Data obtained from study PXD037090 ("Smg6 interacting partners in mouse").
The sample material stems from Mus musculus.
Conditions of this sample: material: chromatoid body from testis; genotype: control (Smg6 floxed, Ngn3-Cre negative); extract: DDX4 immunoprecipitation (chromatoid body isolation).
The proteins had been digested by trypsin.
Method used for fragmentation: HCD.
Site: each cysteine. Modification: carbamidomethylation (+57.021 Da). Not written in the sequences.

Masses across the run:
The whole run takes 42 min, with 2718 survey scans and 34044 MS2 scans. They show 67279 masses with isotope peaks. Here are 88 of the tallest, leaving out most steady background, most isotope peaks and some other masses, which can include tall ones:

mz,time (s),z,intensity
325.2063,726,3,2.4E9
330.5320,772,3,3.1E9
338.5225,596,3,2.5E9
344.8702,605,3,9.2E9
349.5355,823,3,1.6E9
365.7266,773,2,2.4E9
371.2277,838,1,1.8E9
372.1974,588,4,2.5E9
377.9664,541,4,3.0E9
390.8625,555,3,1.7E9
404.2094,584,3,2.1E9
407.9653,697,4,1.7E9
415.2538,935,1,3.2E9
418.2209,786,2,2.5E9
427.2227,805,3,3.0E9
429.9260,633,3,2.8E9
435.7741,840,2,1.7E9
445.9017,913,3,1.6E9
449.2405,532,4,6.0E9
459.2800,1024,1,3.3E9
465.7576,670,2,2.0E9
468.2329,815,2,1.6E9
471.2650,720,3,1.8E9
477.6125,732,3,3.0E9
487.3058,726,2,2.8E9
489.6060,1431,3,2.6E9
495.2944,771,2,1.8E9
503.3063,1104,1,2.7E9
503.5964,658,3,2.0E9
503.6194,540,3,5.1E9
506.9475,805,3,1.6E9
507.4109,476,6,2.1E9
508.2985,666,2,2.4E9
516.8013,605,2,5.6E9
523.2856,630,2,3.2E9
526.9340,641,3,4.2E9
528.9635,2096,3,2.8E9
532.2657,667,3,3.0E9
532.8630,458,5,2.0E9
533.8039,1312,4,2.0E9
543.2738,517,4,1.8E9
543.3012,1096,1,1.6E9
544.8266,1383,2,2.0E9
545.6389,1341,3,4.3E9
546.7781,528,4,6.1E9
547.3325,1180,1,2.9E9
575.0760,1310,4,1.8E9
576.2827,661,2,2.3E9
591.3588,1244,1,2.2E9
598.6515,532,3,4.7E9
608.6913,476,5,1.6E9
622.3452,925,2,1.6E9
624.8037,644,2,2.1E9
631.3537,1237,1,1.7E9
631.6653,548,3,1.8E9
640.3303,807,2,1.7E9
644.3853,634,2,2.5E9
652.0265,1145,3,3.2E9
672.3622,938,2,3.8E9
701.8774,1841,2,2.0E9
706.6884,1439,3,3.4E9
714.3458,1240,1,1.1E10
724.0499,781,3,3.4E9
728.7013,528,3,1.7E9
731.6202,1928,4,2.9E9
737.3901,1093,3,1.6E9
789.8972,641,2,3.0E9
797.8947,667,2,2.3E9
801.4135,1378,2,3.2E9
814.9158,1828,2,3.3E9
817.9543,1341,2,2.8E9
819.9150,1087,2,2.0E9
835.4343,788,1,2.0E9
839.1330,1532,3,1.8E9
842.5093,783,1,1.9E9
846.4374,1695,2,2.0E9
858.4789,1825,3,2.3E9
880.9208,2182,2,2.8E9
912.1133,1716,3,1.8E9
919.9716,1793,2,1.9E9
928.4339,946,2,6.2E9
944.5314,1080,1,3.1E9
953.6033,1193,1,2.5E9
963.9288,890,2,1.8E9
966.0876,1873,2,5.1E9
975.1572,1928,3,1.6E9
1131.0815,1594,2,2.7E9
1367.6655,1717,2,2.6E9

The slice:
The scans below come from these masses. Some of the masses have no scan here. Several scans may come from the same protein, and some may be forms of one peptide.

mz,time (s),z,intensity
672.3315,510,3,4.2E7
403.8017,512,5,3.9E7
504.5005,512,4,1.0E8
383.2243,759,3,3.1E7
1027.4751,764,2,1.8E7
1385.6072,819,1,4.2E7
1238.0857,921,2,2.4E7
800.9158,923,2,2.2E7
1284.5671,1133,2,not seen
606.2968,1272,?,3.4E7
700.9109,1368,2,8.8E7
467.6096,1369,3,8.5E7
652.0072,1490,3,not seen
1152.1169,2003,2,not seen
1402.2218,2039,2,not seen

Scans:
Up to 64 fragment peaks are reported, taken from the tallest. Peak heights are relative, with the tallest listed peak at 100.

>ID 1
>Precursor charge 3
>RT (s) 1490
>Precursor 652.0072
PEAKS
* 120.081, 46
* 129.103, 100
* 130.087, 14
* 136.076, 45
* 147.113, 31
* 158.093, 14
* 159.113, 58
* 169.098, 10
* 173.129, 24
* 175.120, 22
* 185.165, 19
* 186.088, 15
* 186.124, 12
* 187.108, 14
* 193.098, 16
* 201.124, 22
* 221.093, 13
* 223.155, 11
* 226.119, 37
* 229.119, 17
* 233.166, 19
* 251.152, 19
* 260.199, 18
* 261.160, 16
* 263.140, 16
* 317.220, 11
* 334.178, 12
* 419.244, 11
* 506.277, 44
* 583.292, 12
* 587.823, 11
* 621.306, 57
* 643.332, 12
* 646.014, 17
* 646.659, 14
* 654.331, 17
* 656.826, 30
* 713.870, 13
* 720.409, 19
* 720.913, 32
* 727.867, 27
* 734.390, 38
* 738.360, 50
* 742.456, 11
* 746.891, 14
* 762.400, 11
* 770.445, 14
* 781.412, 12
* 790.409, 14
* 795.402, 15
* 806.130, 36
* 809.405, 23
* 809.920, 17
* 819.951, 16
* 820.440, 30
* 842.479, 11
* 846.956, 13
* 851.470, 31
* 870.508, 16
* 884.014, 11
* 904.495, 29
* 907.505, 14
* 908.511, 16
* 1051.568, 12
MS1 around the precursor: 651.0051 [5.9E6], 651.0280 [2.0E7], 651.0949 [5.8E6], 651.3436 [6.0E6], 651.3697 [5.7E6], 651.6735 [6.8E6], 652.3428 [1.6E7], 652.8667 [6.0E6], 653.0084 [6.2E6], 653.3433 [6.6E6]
What each peak is: y1 = 175.120 | y3 = 419.244 | y4 = 506.277 | y5 = 621.306 | y6 = 734.390 | y8 = 904.495 | y9 = 1051.568 | y11²⁺ = 643.332 | y14²⁺ = 820.440 | y1-NH3 = 158.093 | parent-H2O³⁺ = 646.014 | Imm-F = 120.081
Proposed peptides:
- EGKPEKFSFGLLDSPFR	secure
Source protein: Structural maintenance of chromosomes flexible hinge domain-containing protein 1 (Smchd1, Q6P5D8)

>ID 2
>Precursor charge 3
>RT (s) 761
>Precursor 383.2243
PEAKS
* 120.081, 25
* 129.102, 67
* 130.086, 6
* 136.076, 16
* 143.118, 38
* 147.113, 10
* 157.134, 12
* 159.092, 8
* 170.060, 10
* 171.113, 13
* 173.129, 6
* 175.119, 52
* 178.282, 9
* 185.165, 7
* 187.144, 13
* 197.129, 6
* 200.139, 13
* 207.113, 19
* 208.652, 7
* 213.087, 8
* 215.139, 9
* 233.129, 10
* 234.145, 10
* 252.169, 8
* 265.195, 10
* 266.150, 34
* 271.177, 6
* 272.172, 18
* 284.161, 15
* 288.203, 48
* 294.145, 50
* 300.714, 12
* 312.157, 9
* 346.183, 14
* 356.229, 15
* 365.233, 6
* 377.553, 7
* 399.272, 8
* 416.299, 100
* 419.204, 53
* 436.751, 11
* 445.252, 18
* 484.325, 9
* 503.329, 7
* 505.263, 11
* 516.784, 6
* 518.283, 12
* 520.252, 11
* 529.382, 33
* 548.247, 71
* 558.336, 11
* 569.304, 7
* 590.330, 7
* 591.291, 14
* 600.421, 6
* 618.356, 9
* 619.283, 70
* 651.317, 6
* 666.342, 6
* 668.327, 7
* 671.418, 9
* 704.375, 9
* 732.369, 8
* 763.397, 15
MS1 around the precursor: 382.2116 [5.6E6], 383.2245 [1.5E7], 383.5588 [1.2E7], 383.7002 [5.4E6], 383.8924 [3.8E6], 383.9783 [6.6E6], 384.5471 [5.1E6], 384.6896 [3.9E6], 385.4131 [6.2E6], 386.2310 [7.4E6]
What each peak is: y1 = 175.119 | y2 = 288.203 | y3 = 416.299 | y3²⁺ = 208.652 | y4 = 529.382 | y4²⁺ = 265.195 | y5 = 600.421 | y5²⁺ = 300.714 | y6²⁺ = 365.233 | b3 = 419.204 | b4 = 548.247 | b5 = 619.283 | b6 = 732.369 | y2-NH3 = 271.177 | y3-NH3 = 399.272 | y3-NH3²⁺ = 200.139 | y6-H2O²⁺ = 356.229 | a4 = 520.252 | a5 = 591.291 | a6 = 704.375 | parent-NH3³⁺ = 377.553 | Imm-F = 120.081
Proposed peptides:
- RFDEAIKLR	secure
Source protein: ATP-dependent 6-phosphofructokinase, muscle type (Pfkm, P47857)

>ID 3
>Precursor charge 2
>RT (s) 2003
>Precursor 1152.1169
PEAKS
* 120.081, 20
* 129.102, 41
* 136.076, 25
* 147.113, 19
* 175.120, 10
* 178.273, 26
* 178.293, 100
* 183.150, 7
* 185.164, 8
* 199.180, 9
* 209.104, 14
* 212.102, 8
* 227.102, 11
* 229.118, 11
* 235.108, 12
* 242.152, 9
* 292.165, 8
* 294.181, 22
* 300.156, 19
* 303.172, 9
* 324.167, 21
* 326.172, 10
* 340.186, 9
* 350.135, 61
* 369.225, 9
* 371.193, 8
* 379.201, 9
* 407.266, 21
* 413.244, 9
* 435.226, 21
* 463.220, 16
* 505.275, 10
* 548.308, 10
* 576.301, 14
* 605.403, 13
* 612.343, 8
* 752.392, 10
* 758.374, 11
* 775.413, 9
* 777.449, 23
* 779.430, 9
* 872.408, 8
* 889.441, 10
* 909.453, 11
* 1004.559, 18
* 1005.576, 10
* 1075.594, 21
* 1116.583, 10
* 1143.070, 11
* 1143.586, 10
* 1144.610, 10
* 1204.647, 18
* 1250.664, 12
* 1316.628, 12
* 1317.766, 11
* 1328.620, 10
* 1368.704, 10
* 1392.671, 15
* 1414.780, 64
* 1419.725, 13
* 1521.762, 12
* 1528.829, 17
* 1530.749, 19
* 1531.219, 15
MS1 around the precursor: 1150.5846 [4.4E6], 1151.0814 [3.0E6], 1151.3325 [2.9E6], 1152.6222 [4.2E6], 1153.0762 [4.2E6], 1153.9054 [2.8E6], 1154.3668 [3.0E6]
What each peak is: y1 = 147.113 | y2 = 294.181 | y3 = 407.266 | y5 = 605.403 | y7 = 777.449 | y12 = 1204.647 | y14 = 1414.780 | y15 = 1528.829 | b2 = 235.108 | b3 = 350.135 | b4 = 463.220 | b5 = 576.301 | b8 = 889.441 | y1-H2O = 129.102 | b7-NH3 = 758.374 | b8-NH3 = 872.408 | a4 = 435.226 | a5 = 548.308 | int(NP) = 212.102 | int(DL) = 229.118 | int(LQ) = 242.152 | int(ADL) = 300.156 | int(PLE) = 340.186 | int(LEAG) = 371.193 | Imm-F = 120.081 | Imm-Y = 136.076
Proposed peptides:
- YADLLQANPLEAGAVGDVVIFK	secure
Source protein: Protein TASOR (Tasor, Q69ZR9)

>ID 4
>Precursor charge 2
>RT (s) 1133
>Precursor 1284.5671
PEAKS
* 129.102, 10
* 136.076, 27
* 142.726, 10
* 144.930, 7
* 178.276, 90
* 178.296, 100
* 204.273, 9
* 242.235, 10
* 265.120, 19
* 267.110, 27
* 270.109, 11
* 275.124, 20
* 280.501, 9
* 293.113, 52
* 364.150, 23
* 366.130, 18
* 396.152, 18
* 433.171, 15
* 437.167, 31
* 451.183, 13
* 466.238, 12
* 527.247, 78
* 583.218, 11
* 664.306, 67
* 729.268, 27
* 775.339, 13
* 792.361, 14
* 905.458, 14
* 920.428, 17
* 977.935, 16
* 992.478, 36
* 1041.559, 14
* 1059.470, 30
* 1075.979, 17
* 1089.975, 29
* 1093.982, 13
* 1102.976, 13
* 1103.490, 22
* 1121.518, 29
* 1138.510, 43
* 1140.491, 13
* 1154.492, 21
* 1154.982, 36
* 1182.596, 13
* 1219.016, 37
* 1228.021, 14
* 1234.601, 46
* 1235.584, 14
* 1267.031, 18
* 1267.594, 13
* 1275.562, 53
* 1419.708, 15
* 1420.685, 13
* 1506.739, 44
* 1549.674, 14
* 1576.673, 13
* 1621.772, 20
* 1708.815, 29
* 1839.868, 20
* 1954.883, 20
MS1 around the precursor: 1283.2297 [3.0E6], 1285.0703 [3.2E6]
What each peak is: y4 = 527.247 | y5 = 664.306 | y6 = 792.361 | y7 = 905.458 | y8 = 992.478 | y9 = 1121.518 | y10 = 1234.601 | y12 = 1419.708 | y13 = 1506.739 | y14 = 1621.772 | y15 = 1708.815 | y16 = 1839.868 | y16²⁺ = 920.428 | y17 = 1954.883 | y17²⁺ = 977.935 | y18²⁺ = 1059.470 | y19²⁺ = 1102.976 | y20²⁺ = 1138.510 | b2 = 293.113 | b3 = 364.150 | b4 = 451.183 | b6 = 729.268 | b14 = 1576.673 | b19²⁺ = 1089.975 | b20²⁺ = 1154.492 | b21²⁺ = 1219.016 | y6-NH3 = 775.339 | y19-H2O²⁺ = 1093.982 | b4-H2O = 433.171 | a2 = 265.120 | parent-H2O²⁺ = 1275.562 | int(HE) = 267.110 | int(HH) = 275.124 | int(SYD) = 366.130 | int(HEE) = 396.152 | int(ASYD) = 437.167 | int(SLQH) = 466.238 | Imm-Y = 136.076
Proposed peptides:
- YEASYDMSDSGKLESLQHHEEL	secure
Source protein: ATP-dependent 6-phosphofructokinase, platelet type (Pfkp, Q9WUA3)

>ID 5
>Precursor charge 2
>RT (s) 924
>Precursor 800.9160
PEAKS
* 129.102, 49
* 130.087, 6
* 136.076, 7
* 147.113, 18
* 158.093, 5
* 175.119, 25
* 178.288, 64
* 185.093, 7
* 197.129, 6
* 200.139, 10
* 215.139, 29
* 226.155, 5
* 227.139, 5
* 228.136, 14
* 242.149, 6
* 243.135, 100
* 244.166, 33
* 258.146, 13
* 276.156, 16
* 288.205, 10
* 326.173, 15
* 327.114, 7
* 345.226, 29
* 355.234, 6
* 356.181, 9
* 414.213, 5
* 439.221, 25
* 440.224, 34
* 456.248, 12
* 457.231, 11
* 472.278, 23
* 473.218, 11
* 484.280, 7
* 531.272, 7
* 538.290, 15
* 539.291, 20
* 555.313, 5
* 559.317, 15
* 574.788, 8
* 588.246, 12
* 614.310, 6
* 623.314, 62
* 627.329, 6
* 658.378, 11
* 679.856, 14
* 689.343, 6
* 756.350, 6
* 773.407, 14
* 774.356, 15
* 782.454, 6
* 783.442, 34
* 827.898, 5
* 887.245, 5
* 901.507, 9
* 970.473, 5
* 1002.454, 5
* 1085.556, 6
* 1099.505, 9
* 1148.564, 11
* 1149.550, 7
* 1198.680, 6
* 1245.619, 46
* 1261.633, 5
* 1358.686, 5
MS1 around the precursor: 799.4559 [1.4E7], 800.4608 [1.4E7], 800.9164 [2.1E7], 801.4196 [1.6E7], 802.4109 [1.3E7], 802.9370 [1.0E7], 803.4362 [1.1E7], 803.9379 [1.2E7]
What each peak is: y1 = 147.113 | y2 = 276.156 | y4 = 472.278 | y5 = 559.317 | y6 = 658.378 | y7 = 773.407 | y8 = 901.507 | y9²⁺ = 531.272 | y10 = 1148.564 | y10²⁺ = 574.788 | y11 = 1245.619 | y11²⁺ = 623.314 | y12²⁺ = 679.856 | b2 = 243.135 | y1-H2O = 129.102 | y1-NH3 = 130.087 | y2-H2O = 258.146 | y11-H2O²⁺ = 614.310 | a2 = 215.139 | int(PS) = 185.093 | int(PV) = 197.129 | int(PVE) = 326.173 | int(PSCK) = 473.218 | int(PSCKD) = 588.246
Proposed peptides:
- IEIPSCKDVSPVEK	secure
Source protein: Structural maintenance of chromosomes flexible hinge domain-containing protein 1 (Smchd1, Q6P5D8)

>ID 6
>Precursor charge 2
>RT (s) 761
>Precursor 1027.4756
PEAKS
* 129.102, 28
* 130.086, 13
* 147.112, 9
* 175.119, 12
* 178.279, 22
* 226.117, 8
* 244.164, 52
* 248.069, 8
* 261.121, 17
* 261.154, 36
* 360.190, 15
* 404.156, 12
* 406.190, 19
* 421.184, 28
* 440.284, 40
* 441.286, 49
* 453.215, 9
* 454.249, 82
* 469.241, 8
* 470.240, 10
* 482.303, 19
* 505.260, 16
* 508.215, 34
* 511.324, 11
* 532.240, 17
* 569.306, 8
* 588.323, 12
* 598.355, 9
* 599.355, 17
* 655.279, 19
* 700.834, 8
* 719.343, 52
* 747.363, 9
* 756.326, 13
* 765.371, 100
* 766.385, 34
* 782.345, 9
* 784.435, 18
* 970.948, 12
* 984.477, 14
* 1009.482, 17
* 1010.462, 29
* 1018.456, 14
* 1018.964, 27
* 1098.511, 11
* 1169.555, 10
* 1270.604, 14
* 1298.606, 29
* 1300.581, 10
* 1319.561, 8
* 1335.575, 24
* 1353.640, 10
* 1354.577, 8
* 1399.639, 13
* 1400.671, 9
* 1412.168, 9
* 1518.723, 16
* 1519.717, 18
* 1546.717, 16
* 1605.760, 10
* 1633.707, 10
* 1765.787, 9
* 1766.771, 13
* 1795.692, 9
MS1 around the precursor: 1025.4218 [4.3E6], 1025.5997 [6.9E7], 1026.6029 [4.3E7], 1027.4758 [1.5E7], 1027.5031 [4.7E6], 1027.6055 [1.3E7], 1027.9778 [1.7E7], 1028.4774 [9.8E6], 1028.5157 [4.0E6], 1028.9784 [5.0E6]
What each peak is: y1 = 147.112 | y2 = 261.154 | y3 = 421.184 | y4 = 508.215 | y5 = 655.279 | y6 = 756.326 | y12 = 1335.575 | y16 = 1766.771 | y18²⁺ = 970.948 | b7 = 719.343 | b10 = 984.477 | b11 = 1098.511 | b12 = 1169.555 | b13 = 1298.606 | b14 = 1399.639 | b15 = 1546.717 | y1-H2O = 129.102 | y1-NH3 = 130.086 | y3-NH3 = 404.156 | a13 = 1270.604 | a15 = 1518.723 | parent-H2O²⁺ = 1018.456 | parent-NH3²⁺ = 1018.964 | a15 13C = 1519.717
Proposed peptides:
- LSSGMSRPPANAETFSCNK	secure
Source protein: Structural maintenance of chromosomes flexible hinge domain-containing protein 1 (Smchd1, Q6P5D8)

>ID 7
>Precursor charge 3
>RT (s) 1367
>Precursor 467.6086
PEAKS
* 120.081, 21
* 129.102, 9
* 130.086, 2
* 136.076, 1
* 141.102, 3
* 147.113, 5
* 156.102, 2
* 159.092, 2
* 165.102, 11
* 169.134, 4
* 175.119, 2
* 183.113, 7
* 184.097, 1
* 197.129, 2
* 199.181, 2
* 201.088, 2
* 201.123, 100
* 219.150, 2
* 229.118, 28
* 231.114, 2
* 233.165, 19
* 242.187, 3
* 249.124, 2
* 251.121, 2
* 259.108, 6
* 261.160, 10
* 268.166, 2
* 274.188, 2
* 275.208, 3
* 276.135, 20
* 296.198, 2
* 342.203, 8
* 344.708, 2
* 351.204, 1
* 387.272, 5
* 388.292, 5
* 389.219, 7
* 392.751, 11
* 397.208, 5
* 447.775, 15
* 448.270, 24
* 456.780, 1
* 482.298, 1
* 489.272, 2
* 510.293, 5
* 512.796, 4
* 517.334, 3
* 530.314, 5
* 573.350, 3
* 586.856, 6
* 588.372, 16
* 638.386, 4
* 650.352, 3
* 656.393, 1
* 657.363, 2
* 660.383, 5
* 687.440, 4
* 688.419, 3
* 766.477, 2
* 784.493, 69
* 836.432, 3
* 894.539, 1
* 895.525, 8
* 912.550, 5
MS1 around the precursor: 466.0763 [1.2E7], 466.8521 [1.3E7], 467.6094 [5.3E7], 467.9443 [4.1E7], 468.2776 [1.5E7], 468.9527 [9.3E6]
What each peak is: y1 = 147.113 | y2 = 275.208 | y3 = 388.292 | y4 = 517.334 | y5 = 588.372 | y6 = 687.440 | y7 = 784.493 | y7²⁺ = 392.751 | y8 = 912.550 | y8²⁺ = 456.780 | y9²⁺ = 530.314 | y10²⁺ = 586.856 | b2 = 229.118 | b3 = 342.203 | b4 = 489.272 | y1-H2O = 129.102 | y1-NH3 = 130.086 | y7-H2O = 766.477 | y8-H2O = 894.539 | y8-NH3 = 895.525 | y8-H2O²⁺ = 447.775 | y8-NH3²⁺ = 448.270 | a2 = 201.123 | int(PV-CO) = 169.134 | int(PV) = 197.129 | int(AE) = 201.088 | int(LF-CO) = 233.165 | int(LK) = 242.187 | int(LF) = 261.160 | int(PVA) = 268.166 | int(FQ) = 276.135 | int(LFQ) = 389.219 | int(PVAE) = 397.208 | int(PVAEL) = 510.293 | int(PVAELK) = 638.386 | Imm-F = 120.081
Proposed peptides:
- DLLFQPVAELKK	secure
Source protein: ATP-dependent 6-phosphofructokinase, platelet type (Pfkp, Q9WUA3)

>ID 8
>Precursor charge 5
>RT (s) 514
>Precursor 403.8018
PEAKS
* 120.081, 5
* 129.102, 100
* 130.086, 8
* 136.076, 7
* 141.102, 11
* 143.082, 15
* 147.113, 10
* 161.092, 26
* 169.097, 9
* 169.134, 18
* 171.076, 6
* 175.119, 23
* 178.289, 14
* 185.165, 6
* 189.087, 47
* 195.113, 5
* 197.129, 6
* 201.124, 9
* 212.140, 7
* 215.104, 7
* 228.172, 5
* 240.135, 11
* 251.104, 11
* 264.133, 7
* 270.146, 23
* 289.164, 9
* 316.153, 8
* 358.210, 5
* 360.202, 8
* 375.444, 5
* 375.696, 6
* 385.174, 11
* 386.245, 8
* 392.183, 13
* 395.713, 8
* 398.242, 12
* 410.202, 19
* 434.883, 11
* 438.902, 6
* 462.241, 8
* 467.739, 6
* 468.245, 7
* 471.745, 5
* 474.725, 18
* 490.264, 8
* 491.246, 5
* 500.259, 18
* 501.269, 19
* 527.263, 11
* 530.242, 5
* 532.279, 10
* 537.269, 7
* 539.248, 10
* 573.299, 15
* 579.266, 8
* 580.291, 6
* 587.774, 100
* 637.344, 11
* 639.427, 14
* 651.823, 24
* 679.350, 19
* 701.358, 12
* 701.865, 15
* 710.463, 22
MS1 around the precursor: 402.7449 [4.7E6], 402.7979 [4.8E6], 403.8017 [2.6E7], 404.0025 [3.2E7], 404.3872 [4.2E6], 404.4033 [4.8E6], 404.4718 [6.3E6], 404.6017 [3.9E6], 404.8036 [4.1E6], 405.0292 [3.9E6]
What each peak is: y1 = 175.119 | y2 = 289.164 | y3 = 360.202 | y4 = 491.246 | y7²⁺ = 410.202 | y8²⁺ = 474.725 | y9²⁺ = 539.248 | y10²⁺ = 587.774 | y10³⁺ = 392.183 | y11²⁺ = 651.823 | y11³⁺ = 434.883 | y12²⁺ = 701.358 | y13³⁺ = 500.259 | y9-H2O²⁺ = 530.242 | y10-NH3²⁺ = 579.266 | y12²⁺ 13C = 701.865
Proposed peptides:
- MKQEPVKPEEGRDMANR	secure
Source protein: Transforming protein RhoA (Rhoa, Q9QUI0)

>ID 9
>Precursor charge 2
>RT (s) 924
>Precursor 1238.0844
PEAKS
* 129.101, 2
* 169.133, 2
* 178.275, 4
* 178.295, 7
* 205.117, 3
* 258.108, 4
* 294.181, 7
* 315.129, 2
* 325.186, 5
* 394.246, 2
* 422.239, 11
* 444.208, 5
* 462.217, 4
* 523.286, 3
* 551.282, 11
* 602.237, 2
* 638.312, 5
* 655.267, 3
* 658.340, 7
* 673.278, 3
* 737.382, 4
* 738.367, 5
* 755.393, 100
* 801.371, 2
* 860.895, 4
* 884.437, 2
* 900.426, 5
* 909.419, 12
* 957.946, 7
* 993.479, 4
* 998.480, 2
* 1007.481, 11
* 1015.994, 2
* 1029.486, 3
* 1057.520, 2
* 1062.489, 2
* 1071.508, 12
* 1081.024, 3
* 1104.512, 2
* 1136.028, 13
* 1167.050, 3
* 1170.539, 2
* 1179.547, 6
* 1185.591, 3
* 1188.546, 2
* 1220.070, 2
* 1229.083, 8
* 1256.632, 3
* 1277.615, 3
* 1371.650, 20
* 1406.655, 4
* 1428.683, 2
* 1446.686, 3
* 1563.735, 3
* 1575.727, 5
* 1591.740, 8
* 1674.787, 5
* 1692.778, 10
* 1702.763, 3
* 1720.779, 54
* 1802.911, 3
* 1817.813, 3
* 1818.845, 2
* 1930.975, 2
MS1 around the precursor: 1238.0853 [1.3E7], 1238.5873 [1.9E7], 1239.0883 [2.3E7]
What each peak is: y2 = 205.117 | y4 = 462.217 | y6 = 658.340 | y7 = 755.393 | y8 = 884.437 | y10 = 1104.512 | y13 = 1446.686 | y14 = 1575.727 | y15 = 1674.787 | y16 = 1802.911 | y20²⁺ = 1081.024 | y22²⁺ = 1167.050 | b4 = 315.129 | b7 = 602.237 | b8 = 673.278 | b9 = 801.371 | b11 = 1029.486 | b12 = 1185.591 | b13 = 1256.632 | b14 = 1371.650 | b15 = 1428.683 | b16 = 1591.740 | b17 = 1720.779 | b17²⁺ = 860.895 | b18 = 1817.813 | b18²⁺ = 909.419 | b19²⁺ = 957.946 | b20²⁺ = 1007.481 | b21²⁺ = 1071.508 | b22²⁺ = 1136.028 | b23²⁺ = 1179.547 | y4-H2O = 444.208 | y7-H2O = 737.382 | y7-NH3 = 738.367 | b8-H2O = 655.267 | b17-H2O = 1702.763 | b20-H2O²⁺ = 998.480 | b23-H2O²⁺ = 1170.539 | a16 = 1563.735 | a17 = 1692.778 | parent-H2O²⁺ = 1229.083 | int(QE) = 258.108 | int(PPV) = 294.181 | int(PVQ) = 325.186 | int(PPVQ) = 422.239 | int(PPVQE) = 551.282 | int(PPVQES) = 638.312
Proposed peptides:
- AAGDETGAKVERADGYEPPVQESV	secure
Source protein: Small ribosomal subunit protein eS1 (Rps3a, P97351)

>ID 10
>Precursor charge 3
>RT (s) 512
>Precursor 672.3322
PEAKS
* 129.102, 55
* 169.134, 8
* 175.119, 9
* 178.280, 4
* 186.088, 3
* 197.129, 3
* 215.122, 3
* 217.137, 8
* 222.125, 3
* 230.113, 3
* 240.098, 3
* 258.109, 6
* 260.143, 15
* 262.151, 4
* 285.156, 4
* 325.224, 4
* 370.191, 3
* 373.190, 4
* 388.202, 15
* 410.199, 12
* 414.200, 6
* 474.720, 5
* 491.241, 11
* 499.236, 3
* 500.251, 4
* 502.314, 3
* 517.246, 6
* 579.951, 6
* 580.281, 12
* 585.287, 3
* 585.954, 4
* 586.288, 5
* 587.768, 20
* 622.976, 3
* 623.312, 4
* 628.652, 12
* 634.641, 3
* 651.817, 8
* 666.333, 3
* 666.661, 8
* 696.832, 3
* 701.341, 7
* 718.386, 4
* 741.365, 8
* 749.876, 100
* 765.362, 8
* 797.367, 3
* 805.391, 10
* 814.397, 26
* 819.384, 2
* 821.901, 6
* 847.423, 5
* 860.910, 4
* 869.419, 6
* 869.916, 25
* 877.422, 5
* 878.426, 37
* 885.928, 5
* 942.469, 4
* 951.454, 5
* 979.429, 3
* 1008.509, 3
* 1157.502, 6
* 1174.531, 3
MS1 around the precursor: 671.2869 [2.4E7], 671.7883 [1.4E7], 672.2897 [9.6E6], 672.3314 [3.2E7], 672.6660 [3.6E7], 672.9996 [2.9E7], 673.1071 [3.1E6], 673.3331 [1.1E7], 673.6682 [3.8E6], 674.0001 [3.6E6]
The same neutral mass as scan 8, in a different charge state and at about the same time. Shared peaks include that scan's y1, y4, y7²⁺, y8²⁺, y10²⁺ and y11²⁺.
What each peak is: y1 = 175.119 | y4 = 491.241 | y7 = 819.384 | y7²⁺ = 410.199 | y8²⁺ = 474.720 | y10 = 1174.531 | y10²⁺ = 587.768 | y11²⁺ = 651.817 | y13²⁺ = 749.876 | y14²⁺ = 814.397 | y15²⁺ = 878.426 | y15³⁺ = 585.954 | y16²⁺ = 942.469 | y16³⁺ = 628.652 | b2 = 260.143 | b3 = 388.202 | b4 = 517.246 | y10-NH3 = 1157.502 | y13-NH3²⁺ = 741.365 | y14-H2O²⁺ = 805.391 | y15-H2O²⁺ = 869.419 | y15-NH3²⁺ = 869.916 | b3-H2O = 370.191 | b4-H2O = 499.236 | parent-H2O³⁺ = 666.333 | parent-NH3³⁺ = 666.661 | int(PV-CO) = 169.134 | int(AN) = 186.088 | int(PV) = 197.129 | int(QE-CO) = 230.113 | int(QE-H2O) = 240.098 | int(QE) = 258.109 | int(PVK) = 325.224 | y15³⁺ 13C = 586.288
Proposed peptides:
- MKQEPVKPEEGRDMANR	secure
Source protein: Transforming protein RhoA (Rhoa, Q9QUI0)

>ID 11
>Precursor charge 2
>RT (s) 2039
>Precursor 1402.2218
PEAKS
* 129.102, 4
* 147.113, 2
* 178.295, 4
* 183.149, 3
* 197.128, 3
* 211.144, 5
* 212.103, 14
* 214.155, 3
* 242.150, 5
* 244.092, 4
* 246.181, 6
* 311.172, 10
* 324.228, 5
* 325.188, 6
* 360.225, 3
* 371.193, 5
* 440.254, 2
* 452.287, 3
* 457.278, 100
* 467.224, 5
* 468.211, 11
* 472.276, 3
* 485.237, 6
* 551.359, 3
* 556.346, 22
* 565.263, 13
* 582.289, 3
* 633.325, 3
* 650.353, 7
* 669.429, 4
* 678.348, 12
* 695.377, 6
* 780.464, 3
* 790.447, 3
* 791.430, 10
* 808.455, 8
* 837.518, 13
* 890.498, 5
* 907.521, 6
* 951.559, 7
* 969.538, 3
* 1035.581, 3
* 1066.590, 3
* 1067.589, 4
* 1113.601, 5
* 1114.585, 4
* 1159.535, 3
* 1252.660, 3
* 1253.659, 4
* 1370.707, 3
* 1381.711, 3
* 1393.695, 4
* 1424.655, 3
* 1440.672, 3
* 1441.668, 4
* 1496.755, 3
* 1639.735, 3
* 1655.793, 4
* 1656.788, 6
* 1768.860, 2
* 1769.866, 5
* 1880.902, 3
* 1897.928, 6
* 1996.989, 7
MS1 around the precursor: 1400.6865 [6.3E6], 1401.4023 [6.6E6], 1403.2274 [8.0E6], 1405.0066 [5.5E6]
What each peak is: y1 = 147.113 | y2 = 246.181 | y3 = 360.225 | y4 = 457.278 | y5 = 556.346 | y6 = 669.429 | y8 = 837.518 | y9 = 951.559 | y10 = 1066.590 | y11 = 1252.660 | y14 = 1655.793 | y15 = 1768.860 | b2 = 242.150 | b3 = 371.193 | b4 = 485.237 | b5 = 582.289 | b6 = 695.377 | b7 = 808.455 | b8 = 907.521 | b9 = 1035.581 | y1-H2O = 129.102 | y4-NH3 = 440.254 | b4-H2O = 467.224 | b4-NH3 = 468.211 | b5-NH3 = 565.263 | b6-NH3 = 678.348 | b7-H2O = 790.447 | b7-NH3 = 791.430 | b8-NH3 = 890.498 | a2 = 214.155 | a7 = 780.464 | int(PL-CO) = 183.149 | int(VP) = 197.128 | int(PL) = 211.144 | int(NP) = 212.103 | int(EN) = 244.092 | int(VPN) = 311.172 | int(PLI) = 324.228 | int(NPL) = 325.188 | int(PLIVQ) = 551.359 | y10 13C = 1067.589 | y11 13C = 1253.659 | y14 13C = 1656.788 | y15 13C = 1769.866
Proposed peptides:
- QLENPLIVQLCDQWDNPALVPNVK	secure
Source protein: Structural maintenance of chromosomes flexible hinge domain-containing protein 1 (Smchd1, Q6P5D8)

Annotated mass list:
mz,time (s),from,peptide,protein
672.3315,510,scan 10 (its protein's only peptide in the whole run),MKQEPVKPEEGRDMANR,Rhoa (rests on one peptide)
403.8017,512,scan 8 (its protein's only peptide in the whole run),MKQEPVKPEEGRDMANR,Rhoa (rests on one peptide)
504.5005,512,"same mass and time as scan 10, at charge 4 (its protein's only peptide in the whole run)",MKQEPVKPEEGRDMANR,Rhoa (rests on one peptide)
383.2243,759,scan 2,RFDEAIKLR,Pfkm
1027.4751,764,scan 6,LSSGMSRPPANAETFSCNK,Smchd1
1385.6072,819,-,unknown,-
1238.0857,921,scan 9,AAGDETGAKVERADGYEPPVQESV,Rps3a
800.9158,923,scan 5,IEIPSCKDVSPVEK,Smchd1
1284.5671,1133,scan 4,YEASYDMSDSGKLESLQHHEEL,Pfkp
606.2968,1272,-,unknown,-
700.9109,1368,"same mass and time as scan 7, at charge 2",DLLFQPVAELKK,Pfkp
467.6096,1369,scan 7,DLLFQPVAELKK,Pfkp
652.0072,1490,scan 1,EGKPEKFSFGLLDSPFR,Smchd1
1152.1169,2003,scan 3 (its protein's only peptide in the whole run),YADLLQANPLEAGAVGDVVIFK,Tasor (rests on one peptide)
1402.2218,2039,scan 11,QLENPLIVQLCDQWDNPALVPNVK,Smchd1

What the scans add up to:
- Scans 1, 5, 6 and 11: 4 peptides of Structural maintenance of chromosomes flexible hinge domain-containing protein 1 (Smchd1, Q6P5D8). These scans cover residues 820-836, 1014-1027, 1277-1300 and 1418-1436 of its 2007 residues.
- Scans 4 and 7: 2 peptides of ATP-dependent 6-phosphofructokinase, platelet type (Pfkp, Q9WUA3). These scans cover residues 725-736 and 763-784 of its 784 residues.